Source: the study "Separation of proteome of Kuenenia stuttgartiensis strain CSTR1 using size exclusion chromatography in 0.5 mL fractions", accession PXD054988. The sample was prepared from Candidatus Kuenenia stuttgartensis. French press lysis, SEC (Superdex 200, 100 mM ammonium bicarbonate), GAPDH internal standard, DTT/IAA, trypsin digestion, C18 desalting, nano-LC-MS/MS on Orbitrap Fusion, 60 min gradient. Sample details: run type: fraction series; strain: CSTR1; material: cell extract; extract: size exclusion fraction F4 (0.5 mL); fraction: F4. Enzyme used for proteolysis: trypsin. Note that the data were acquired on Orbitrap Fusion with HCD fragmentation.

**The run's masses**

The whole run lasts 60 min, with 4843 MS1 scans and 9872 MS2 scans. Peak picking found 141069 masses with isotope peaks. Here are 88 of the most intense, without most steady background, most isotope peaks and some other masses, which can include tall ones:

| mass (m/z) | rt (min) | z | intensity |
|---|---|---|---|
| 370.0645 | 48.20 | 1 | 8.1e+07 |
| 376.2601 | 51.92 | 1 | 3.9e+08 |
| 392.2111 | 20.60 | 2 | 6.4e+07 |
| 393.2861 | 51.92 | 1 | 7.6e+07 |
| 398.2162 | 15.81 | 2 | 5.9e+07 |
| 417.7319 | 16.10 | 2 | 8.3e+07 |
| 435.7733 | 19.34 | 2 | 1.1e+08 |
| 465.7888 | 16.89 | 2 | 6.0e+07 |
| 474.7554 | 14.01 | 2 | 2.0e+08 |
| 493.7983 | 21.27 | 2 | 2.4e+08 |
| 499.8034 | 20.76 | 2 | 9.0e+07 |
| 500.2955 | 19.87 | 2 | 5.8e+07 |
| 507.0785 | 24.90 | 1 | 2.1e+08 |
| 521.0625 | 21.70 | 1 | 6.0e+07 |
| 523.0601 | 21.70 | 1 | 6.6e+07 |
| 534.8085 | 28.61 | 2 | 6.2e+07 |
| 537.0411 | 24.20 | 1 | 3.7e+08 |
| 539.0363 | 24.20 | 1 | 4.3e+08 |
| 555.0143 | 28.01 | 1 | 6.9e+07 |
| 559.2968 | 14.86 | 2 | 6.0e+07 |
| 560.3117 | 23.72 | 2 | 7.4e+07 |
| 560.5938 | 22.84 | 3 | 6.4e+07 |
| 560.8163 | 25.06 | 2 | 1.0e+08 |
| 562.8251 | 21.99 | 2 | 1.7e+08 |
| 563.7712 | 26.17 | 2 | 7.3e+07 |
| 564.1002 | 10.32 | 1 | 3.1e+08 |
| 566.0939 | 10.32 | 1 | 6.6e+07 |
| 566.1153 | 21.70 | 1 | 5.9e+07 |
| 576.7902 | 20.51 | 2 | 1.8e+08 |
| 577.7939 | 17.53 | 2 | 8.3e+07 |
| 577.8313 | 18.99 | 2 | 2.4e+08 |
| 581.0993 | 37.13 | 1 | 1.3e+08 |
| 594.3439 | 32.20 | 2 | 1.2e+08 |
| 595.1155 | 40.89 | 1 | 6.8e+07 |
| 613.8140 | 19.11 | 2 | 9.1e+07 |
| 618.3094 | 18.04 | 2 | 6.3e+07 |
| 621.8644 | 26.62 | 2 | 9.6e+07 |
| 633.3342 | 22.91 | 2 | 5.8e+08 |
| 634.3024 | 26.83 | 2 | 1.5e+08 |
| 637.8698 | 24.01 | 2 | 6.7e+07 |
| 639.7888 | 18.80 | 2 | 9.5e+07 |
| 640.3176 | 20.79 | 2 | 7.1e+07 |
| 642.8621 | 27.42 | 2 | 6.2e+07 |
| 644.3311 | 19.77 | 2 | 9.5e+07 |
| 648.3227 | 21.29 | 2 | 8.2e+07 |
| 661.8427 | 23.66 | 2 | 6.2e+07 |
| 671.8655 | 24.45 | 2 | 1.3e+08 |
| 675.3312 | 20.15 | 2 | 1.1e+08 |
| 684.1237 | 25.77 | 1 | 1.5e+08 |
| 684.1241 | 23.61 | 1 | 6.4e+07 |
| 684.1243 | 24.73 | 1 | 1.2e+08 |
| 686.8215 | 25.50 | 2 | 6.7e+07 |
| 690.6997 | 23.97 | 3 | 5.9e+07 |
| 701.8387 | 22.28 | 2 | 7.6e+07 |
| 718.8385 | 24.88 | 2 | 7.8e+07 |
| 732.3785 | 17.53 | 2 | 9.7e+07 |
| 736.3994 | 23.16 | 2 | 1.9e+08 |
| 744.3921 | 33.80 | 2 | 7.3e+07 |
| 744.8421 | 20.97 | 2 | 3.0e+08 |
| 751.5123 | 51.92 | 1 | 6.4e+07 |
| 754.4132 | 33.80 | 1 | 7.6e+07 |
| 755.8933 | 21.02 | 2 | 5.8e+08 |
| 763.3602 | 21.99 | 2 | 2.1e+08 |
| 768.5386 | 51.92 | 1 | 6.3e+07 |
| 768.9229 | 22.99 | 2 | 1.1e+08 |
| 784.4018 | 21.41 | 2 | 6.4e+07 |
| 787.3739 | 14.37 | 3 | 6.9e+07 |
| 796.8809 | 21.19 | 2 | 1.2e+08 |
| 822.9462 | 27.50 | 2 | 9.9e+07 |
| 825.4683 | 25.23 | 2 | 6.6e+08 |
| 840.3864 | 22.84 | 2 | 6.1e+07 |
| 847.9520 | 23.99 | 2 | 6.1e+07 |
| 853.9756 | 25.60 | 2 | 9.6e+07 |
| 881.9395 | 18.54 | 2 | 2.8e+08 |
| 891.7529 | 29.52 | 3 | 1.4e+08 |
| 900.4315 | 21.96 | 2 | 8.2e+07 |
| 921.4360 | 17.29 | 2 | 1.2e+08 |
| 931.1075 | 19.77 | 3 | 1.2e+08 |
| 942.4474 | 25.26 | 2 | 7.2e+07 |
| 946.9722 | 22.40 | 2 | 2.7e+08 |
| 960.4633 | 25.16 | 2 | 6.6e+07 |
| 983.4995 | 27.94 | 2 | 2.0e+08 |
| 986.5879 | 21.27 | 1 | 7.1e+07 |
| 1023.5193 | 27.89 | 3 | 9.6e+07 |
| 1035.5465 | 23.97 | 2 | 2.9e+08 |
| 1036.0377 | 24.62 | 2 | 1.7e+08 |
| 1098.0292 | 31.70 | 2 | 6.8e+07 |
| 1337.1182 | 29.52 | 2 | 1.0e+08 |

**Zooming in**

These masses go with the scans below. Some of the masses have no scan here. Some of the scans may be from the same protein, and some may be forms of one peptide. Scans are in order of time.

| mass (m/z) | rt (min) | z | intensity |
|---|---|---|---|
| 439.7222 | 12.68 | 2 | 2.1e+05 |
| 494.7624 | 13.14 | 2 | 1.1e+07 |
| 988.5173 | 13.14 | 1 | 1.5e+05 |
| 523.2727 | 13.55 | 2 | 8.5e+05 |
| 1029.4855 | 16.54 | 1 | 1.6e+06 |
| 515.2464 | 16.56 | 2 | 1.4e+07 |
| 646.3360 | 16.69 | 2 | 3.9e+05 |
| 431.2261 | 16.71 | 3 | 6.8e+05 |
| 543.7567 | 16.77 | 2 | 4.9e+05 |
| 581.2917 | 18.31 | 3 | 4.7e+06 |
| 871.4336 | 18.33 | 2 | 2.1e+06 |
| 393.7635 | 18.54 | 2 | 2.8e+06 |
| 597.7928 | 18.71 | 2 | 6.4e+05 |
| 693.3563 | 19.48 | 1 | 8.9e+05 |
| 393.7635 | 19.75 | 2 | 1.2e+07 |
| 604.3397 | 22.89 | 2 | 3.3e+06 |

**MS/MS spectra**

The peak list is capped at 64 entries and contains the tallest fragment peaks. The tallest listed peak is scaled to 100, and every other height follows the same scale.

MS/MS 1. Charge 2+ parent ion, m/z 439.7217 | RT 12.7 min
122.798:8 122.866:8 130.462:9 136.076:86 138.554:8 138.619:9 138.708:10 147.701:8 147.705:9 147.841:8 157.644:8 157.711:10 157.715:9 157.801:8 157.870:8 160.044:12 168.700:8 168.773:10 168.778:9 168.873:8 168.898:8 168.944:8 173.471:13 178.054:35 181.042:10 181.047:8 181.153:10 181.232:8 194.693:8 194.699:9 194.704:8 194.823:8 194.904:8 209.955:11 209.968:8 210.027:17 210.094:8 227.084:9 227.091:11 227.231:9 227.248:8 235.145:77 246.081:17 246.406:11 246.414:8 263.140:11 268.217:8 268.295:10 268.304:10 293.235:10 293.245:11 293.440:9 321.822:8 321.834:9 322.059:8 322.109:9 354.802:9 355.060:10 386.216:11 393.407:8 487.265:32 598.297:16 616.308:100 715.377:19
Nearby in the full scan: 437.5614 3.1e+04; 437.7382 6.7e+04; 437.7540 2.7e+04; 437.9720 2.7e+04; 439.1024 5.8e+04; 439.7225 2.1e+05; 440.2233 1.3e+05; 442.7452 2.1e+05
Top hit: YVETGGPR, 99%
From: Exported protein (KsCSTR_00780, Q1PV56, Kuenenia stuttgartiensis)
Peaks accounted for: 136.076 Imm-Y, 235.145 a2, 263.140 b2, 386.216 y4, 487.265 y5, 598.297 y6-H2O, 616.308 y6, 715.377 y7

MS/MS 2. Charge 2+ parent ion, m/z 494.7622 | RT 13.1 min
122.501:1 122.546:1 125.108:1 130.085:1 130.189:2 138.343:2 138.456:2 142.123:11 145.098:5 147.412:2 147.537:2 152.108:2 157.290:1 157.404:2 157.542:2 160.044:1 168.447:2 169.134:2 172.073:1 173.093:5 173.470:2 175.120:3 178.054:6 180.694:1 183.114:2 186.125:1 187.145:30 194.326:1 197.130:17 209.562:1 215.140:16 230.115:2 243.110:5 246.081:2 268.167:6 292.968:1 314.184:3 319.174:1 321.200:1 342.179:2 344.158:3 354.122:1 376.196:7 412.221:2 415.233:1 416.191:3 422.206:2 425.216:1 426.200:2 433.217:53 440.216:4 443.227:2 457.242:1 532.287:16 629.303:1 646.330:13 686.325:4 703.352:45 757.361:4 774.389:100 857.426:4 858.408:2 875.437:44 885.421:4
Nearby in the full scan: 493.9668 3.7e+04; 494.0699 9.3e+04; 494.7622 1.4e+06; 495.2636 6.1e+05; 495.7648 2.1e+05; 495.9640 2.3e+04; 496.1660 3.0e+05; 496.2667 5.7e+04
Top hit: ITAGNVGGGSR, 99%
From: Large ribosomal subunit protein uL2 (rplB, Q1Q135, Kuenenia stuttgartiensis)
Peaks accounted for: 145.098 TA-CO internal, 172.073 GN internal, 173.093 TA internal, 175.120 y1, 187.145 a2, 197.130 b2-H2O, 215.140 b2, 230.115 TAG internal, 243.110 AGN internal, 268.167 b3-H2O, 319.174 y3, 342.179 AGNV internal, 344.158 TAGN internal, 376.196 y4, 416.191 y5-NH3, 433.217 y5, 440.216 b5-NH3, 457.242 b5, 532.287 y6, 629.303 y7-NH3, 646.330 y7, 686.325 y8-NH3, 703.352 y8, 757.361 y9-NH3, 774.389 y9, 857.426 y10-H2O, 858.408 y10-NH3, 875.437 y10

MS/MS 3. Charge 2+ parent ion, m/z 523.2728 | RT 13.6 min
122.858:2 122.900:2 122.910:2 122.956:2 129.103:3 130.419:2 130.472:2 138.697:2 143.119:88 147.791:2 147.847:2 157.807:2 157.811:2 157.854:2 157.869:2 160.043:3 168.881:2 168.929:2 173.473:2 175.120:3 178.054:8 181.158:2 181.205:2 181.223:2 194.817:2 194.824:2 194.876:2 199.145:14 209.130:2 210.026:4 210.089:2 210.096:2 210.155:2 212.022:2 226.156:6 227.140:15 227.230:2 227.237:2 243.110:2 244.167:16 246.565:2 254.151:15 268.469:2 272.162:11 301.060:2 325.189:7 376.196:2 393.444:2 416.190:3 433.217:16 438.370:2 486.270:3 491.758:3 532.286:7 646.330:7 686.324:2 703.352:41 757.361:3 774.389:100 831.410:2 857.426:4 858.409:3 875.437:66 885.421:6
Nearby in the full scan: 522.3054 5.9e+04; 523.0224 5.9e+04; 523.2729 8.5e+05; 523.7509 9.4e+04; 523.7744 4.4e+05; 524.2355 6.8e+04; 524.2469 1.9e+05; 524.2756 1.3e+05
Relative to scan 2, the neutral mass is about 57.02 Da heavier. Shared peaks include that scan's y1, y4, y5, y6, y7, y8, y9 and y10. Moved by the same mass: that scan's b2 to 272.162.
Top hit: [Carbamidomethyl]-ITAGNVGGGSR, 85%
From: Large ribosomal subunit protein uL2 (rplB, Q1Q135, Kuenenia stuttgartiensis)
Peaks accounted for: 143.119 a1, 175.120 y1, 243.110 AGN internal, 244.167 a2, 254.151 b2-H2O, 272.162 b2, 325.189 b3-H2O, 376.196 y4, 416.190 y5-NH3, 433.217 y5, 532.286 y6, 646.330 y7, 686.324 y8-NH3, 703.352 y8, 757.361 y9-NH3, 774.389 y9, 857.426 y10-H2O, 858.409 y10-NH3, 875.437 y10

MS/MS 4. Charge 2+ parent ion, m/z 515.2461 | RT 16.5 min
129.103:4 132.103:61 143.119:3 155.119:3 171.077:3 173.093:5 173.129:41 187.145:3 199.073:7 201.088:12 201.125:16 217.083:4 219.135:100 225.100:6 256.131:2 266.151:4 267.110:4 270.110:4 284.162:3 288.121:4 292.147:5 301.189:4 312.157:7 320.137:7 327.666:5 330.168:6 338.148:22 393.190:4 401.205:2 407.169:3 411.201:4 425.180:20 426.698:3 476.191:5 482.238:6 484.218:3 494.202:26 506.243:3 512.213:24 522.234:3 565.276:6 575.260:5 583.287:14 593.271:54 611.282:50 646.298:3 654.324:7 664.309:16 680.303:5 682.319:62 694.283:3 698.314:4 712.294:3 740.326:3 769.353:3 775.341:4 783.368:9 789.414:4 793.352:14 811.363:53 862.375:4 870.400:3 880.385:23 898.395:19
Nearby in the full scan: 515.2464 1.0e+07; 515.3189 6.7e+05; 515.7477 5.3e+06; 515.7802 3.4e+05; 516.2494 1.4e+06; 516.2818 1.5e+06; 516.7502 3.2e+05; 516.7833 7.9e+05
Top hit: AEHSSVAESI, 99%
From: 30S ribosomal protein S1 (KsCSTR_06280, A0A6G7GLB9, Kuenenia stuttgartiensis)
Peaks accounted for: 132.103 y1, 173.093 a2, 199.073 ES-H2O internal, 201.088 b2, 201.125 y2-H2O, 217.083 ES internal, 219.135 y2, 225.100 HS internal, 267.110 EH internal, 270.110 AES-H2O internal, 288.121 AES internal, 320.137 b3-H2O, 330.168 y3-H2O, 338.148 b3, 401.205 y4-H2O, 407.169 b4-H2O, 411.201 HSSV internal, 425.180 b4, 484.218 a5, 494.202 b5-H2O, 506.243 precursor-H2O^2, 512.213 b5, 583.287 a6, 593.271 b6-H2O, 611.282 b6, 654.324 a7, 664.309 b7-H2O, 682.319 b7, 783.368 a8, 793.352 b8-H2O, 811.363 b8, 870.400 a9, 880.385 b9-H2O, 898.395 b9

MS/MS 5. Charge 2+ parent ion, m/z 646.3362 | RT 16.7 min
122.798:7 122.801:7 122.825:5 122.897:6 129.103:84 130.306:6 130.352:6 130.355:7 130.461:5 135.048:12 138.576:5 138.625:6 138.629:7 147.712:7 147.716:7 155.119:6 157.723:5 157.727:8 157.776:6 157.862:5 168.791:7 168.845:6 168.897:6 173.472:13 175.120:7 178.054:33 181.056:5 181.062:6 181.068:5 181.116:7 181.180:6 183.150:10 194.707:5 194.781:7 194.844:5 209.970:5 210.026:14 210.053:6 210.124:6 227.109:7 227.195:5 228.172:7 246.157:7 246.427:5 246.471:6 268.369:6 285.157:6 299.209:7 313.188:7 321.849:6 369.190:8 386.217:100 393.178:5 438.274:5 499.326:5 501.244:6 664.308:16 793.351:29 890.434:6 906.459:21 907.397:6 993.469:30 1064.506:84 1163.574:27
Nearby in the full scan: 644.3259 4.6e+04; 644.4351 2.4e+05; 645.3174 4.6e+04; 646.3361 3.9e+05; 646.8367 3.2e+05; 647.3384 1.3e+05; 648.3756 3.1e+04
Top hit: KVASIEYDPNR, 99%
From: Large ribosomal subunit protein uL2 (rplB, Q1Q135, Kuenenia stuttgartiensis)
Peaks accounted for: 175.120 y1, 228.172 b2, 299.209 b3, 369.190 y3-NH3, 386.217 y3, 499.326 b5, 501.244 y4, 664.308 y5, 793.351 y6, 906.459 b8, 993.469 y8, 1064.506 y9, 1163.574 y10

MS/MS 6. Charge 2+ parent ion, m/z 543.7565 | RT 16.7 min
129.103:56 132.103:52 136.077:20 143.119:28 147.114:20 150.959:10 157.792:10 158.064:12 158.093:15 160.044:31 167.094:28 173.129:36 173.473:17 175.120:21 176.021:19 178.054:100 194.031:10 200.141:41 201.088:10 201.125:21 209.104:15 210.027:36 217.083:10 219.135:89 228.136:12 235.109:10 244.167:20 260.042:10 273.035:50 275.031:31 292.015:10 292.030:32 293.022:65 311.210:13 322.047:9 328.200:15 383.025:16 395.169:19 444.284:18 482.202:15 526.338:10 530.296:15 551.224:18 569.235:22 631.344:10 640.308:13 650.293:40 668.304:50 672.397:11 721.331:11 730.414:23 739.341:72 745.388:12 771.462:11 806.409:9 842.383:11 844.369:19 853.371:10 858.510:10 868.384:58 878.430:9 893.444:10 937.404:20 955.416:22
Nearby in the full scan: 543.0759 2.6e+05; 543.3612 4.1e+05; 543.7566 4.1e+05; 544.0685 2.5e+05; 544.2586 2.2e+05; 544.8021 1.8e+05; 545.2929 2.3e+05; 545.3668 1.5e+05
Compared with scan 4, the neutral mass is about 57.02 Da heavier. The peaks in common include that scan's b2, y1 and y2. Moved by the same mass: that scan's b3 to 395.169, b4 to 482.202, b5 to 569.235, b6 to 668.304, b7 to 739.341.
Top hit: AEH[Carbamidomethyl]SSVAESI, 65%; or [Carbamidomethyl]-AEHSSVAESI, 10%
These differ only in where the modification sits.
From: 30S ribosomal protein S1 (KsCSTR_06280, A0A6G7GLB9, Kuenenia stuttgartiensis), if the peptide is right
Peaks accounted for, assuming the first: 132.103 y1, 201.088 b2, 201.125 y2-H2O, 219.135 y2, 395.169 b3, 482.202 b4, 551.224 b5-H2O, 569.235 b5, 640.308 a6, 650.293 b6-H2O, 668.304 b6, 721.331 b7-H2O, 739.341 b7, 868.384 b8, 937.404 b9-H2O, 955.416 b9

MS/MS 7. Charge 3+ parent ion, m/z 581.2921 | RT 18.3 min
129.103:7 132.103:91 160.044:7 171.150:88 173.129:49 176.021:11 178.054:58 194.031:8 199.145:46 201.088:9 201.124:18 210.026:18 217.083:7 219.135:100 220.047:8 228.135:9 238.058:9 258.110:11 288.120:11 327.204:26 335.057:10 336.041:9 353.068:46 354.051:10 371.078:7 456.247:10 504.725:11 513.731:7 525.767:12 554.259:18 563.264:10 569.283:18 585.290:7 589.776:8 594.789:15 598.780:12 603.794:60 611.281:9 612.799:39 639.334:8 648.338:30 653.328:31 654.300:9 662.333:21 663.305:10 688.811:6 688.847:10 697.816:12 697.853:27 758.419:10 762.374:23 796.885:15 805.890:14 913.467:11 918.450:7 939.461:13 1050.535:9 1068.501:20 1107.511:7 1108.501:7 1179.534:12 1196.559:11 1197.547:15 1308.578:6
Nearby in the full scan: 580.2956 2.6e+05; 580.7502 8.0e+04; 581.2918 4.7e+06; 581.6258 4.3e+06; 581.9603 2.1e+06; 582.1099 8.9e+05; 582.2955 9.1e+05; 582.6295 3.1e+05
Relative to scan 4, the neutral mass is about 712.38 Da heavier. Recurring here: scan 4's y1 and y2. Shifted by that mass: scan 4's b2 to 913.467 (b8 here), b3 to 1050.535 (b9 here).
Top hit: VVQEEKAEHSSVAESI, 99%
From: 30S ribosomal protein S1 (KsCSTR_06280, A0A6G7GLB9, Kuenenia stuttgartiensis)
Peaks accounted for: 132.103 y1, 171.150 a2, 199.145 b2, 201.088 AE internal, 201.124 y2-H2O, 217.083 ES internal, 219.135 y2, 228.135 VQ internal, 258.110 QE internal, 288.120 AES internal, 327.204 b3, 456.247 b4, 525.767 b9^2, 569.283 b10^2, 585.290 b5, 603.794 b11-H2O^2, 612.799 b11^2, 653.328 b12-H2O^2, 662.333 b12^2, 688.847 b13-H2O^2, 697.853 b13^2, 762.374 b14^2, 796.885 b15-H2O^2, 805.890 b15^2, 913.467 b8, 1050.535 b9

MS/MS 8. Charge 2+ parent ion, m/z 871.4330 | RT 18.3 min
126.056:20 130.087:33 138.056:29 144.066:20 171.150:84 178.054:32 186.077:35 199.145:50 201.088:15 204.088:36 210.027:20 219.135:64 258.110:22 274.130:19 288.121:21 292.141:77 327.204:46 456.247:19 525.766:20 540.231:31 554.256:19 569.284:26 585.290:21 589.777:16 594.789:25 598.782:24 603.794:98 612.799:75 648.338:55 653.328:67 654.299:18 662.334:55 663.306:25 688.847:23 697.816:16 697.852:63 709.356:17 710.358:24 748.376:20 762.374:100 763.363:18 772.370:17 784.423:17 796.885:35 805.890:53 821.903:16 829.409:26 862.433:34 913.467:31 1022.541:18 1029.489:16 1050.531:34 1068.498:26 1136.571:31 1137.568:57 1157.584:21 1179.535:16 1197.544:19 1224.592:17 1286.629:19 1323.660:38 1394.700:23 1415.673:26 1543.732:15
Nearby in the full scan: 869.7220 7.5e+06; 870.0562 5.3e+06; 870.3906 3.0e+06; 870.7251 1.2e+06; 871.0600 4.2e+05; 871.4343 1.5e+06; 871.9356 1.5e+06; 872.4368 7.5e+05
Same neutral mass as scan 7, at another charge and at about the same time. Recurring here: that scan's b9^2, b10^2, b11^2, b12^2, b13^2, b14^2, b15^2 and y2.
Top hit: VVQEEKAEHSSVAESI, 99%
From: 30S ribosomal protein S1 (KsCSTR_06280, A0A6G7GLB9, Kuenenia stuttgartiensis)
Peaks accounted for: 171.150 a2, 199.145 b2, 201.088 AE internal, 219.135 y2, 258.110 QE internal, 288.121 AES internal, 327.204 b3, 456.247 b4, 525.766 b9^2, 569.284 b10^2, 585.290 b5, 603.794 b11-H2O^2, 612.799 b11^2, 653.328 b12-H2O^2, 662.334 b12^2, 688.847 b13-H2O^2, 697.852 b13^2, 762.374 b14^2, 763.363 y14-H2O^2, 772.370 y14^2, 784.423 b7, 796.885 b15-H2O^2, 805.890 b15^2, 821.903 y15^2, 829.409 y8, 862.433 precursor-H2O^2, 913.467 b8, 1029.489 y10, 1050.531 b9, 1137.568 b10, 1157.584 y11, 1224.592 b11, 1286.629 y12, 1323.660 b12, 1394.700 b13, 1415.673 y13, 1543.732 y14

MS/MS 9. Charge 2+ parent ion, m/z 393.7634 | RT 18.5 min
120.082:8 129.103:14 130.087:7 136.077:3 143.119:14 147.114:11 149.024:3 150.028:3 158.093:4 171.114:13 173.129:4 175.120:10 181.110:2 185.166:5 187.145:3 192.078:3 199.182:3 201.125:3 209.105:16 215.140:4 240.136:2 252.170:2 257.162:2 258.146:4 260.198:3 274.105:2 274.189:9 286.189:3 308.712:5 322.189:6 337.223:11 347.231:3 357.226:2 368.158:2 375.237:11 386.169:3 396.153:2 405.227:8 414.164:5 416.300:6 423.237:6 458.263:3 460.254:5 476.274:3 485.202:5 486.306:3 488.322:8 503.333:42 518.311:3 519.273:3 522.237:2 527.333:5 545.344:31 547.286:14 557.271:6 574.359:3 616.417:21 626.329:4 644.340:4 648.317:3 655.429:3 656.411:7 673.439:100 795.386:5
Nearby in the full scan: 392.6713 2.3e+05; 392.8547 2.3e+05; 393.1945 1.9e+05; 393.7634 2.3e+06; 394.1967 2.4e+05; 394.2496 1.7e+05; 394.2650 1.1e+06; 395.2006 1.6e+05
Top hit: IGLSLRK, 80%
From: 30S ribosomal protein S1 (KsCSTR_06280, A0A6G7GLB9, Kuenenia stuttgartiensis), if the peptide is right
Peaks accounted for: 129.103 y1-H2O, 130.087 y1-NH3, 143.119 a2, 147.114 y1, 171.114 b2, 173.129 LS-CO internal, 201.125 LS internal, 240.136 GLS-H2O internal, 252.170 y4^2, 258.146 GLS internal, 286.189 y2-NH3, 308.712 y5^2, 337.223 y6^2, 357.226 SLR internal, 416.300 y3, 486.306 y4-NH3, 503.333 y4, 616.417 y5, 655.429 y6-H2O, 656.411 y6-NH3, 673.439 y6

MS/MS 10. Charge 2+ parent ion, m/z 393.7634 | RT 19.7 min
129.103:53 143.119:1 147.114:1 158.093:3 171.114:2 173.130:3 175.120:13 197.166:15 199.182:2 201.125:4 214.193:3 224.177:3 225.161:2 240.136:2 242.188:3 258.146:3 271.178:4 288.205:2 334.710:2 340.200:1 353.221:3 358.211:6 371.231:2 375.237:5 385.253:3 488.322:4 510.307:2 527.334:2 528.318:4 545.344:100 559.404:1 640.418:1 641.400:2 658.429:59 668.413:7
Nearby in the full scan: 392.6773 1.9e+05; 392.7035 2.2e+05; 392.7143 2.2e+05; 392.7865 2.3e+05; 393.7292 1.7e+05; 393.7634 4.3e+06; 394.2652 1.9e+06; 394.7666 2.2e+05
Top hit: KIGLSLR, 99%
From: 30S ribosomal protein S1 (KsCSTR_06280, A0A6G7GLB9, Kuenenia stuttgartiensis)
Peaks accounted for: 143.119 IG-CO internal, 158.093 y1-NH3, 171.114 IG internal, 173.130 LS-CO internal, 175.120 y1, 201.125 LS internal, 214.193 a2, 224.177 b2-H2O, 225.161 b2-NH3, 240.136 GLS-H2O internal, 242.188 b2, 258.146 GLS internal, 271.178 y2-NH3, 288.205 y2, 358.211 y3-NH3, 371.231 IGLS internal, 375.237 y3, 385.253 precursor-NH3^2, 488.322 y4, 527.334 y5-H2O, 528.318 y5-NH3, 545.344 y5, 640.418 y6-H2O, 641.400 y6-NH3, 658.429 y6

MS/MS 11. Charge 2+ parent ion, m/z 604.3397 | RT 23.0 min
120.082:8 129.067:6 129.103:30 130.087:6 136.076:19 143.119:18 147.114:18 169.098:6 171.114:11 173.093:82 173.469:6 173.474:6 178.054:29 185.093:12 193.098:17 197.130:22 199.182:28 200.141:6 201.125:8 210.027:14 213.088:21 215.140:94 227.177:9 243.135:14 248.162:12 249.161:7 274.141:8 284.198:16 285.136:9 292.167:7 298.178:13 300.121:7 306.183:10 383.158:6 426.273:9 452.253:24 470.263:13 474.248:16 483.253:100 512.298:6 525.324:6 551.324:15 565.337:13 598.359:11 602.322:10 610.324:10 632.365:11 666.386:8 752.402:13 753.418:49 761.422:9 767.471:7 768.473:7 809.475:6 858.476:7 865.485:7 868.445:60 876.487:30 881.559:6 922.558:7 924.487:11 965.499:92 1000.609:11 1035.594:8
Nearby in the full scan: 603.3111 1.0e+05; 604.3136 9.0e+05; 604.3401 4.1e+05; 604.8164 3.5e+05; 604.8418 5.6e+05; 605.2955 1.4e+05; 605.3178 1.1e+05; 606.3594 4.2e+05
Top hit: GIIYYKPVTPG, 99%
From: Large ribosomal subunit protein uL2 (rplB, Q1Q135, Kuenenia stuttgartiensis)
Peaks accounted for: 136.076 Imm-Y, 143.119 a2, 171.114 b2, 173.093 y2, 274.141 y3, 284.198 b3, 298.178 PVT internal, 426.273 KPVT internal, 452.253 y5-H2O, 470.263 y5, 598.359 y6, 610.324 b5, 761.422 y7, 924.487 y8, 1035.594 b9

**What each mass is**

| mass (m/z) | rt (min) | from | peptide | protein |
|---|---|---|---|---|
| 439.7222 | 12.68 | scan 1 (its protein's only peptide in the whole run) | YVETGGPR | Exported protein (Q1PV56) (rests on one peptide) |
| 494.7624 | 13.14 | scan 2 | ITAGNVGGGSR | rplB |
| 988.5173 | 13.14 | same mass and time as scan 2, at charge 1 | ITAGNVGGGSR | rplB |
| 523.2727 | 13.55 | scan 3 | [Carbamidomethyl]-ITAGNVGGGSR | rplB |
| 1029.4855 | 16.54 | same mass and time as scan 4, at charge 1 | AEHSSVAESI | 30S ribosomal protein S1 (A0A6G7GLB9) |
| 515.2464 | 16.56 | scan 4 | AEHSSVAESI | 30S ribosomal protein S1 (A0A6G7GLB9) |
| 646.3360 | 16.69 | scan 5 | KVASIEYDPNR | rplB |
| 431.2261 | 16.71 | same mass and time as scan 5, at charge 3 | KVASIEYDPNR | rplB |
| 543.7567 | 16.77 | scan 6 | AEH[Carbamidomethyl]SSVAESI (uncertain) | 30S ribosomal protein S1 (A0A6G7GLB9), if the peptide is right |
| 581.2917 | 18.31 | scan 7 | VVQEEKAEHSSVAESI | 30S ribosomal protein S1 (A0A6G7GLB9) |
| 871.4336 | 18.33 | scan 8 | VVQEEKAEHSSVAESI | 30S ribosomal protein S1 (A0A6G7GLB9) |
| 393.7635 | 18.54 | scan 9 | IGLSLRK (uncertain) | 30S ribosomal protein S1 (A0A6G7GLB9), if the peptide is right |
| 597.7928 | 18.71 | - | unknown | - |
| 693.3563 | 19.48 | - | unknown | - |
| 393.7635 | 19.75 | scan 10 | KIGLSLR | 30S ribosomal protein S1 (A0A6G7GLB9) |
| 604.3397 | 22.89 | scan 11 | GIIYYKPVTPG | rplB |

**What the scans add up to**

- Scans 2, 3, 5 and 11: 3 peptides of Large ribosomal subunit protein uL2 (rplB, Q1Q135, Kuenenia stuttgartiensis). These scans cover residues 2-12, 49-59 and 77-87 of its 281 residues.
- Scans 4, 7, 8 and 10: 3 peptides of 30S ribosomal protein S1 (KsCSTR_06280, A0A6G7GLB9, Kuenenia stuttgartiensis). These scans cover residues 542-548 and 569-584 of its 584 residues. Scans 6 and 9 may belong here too.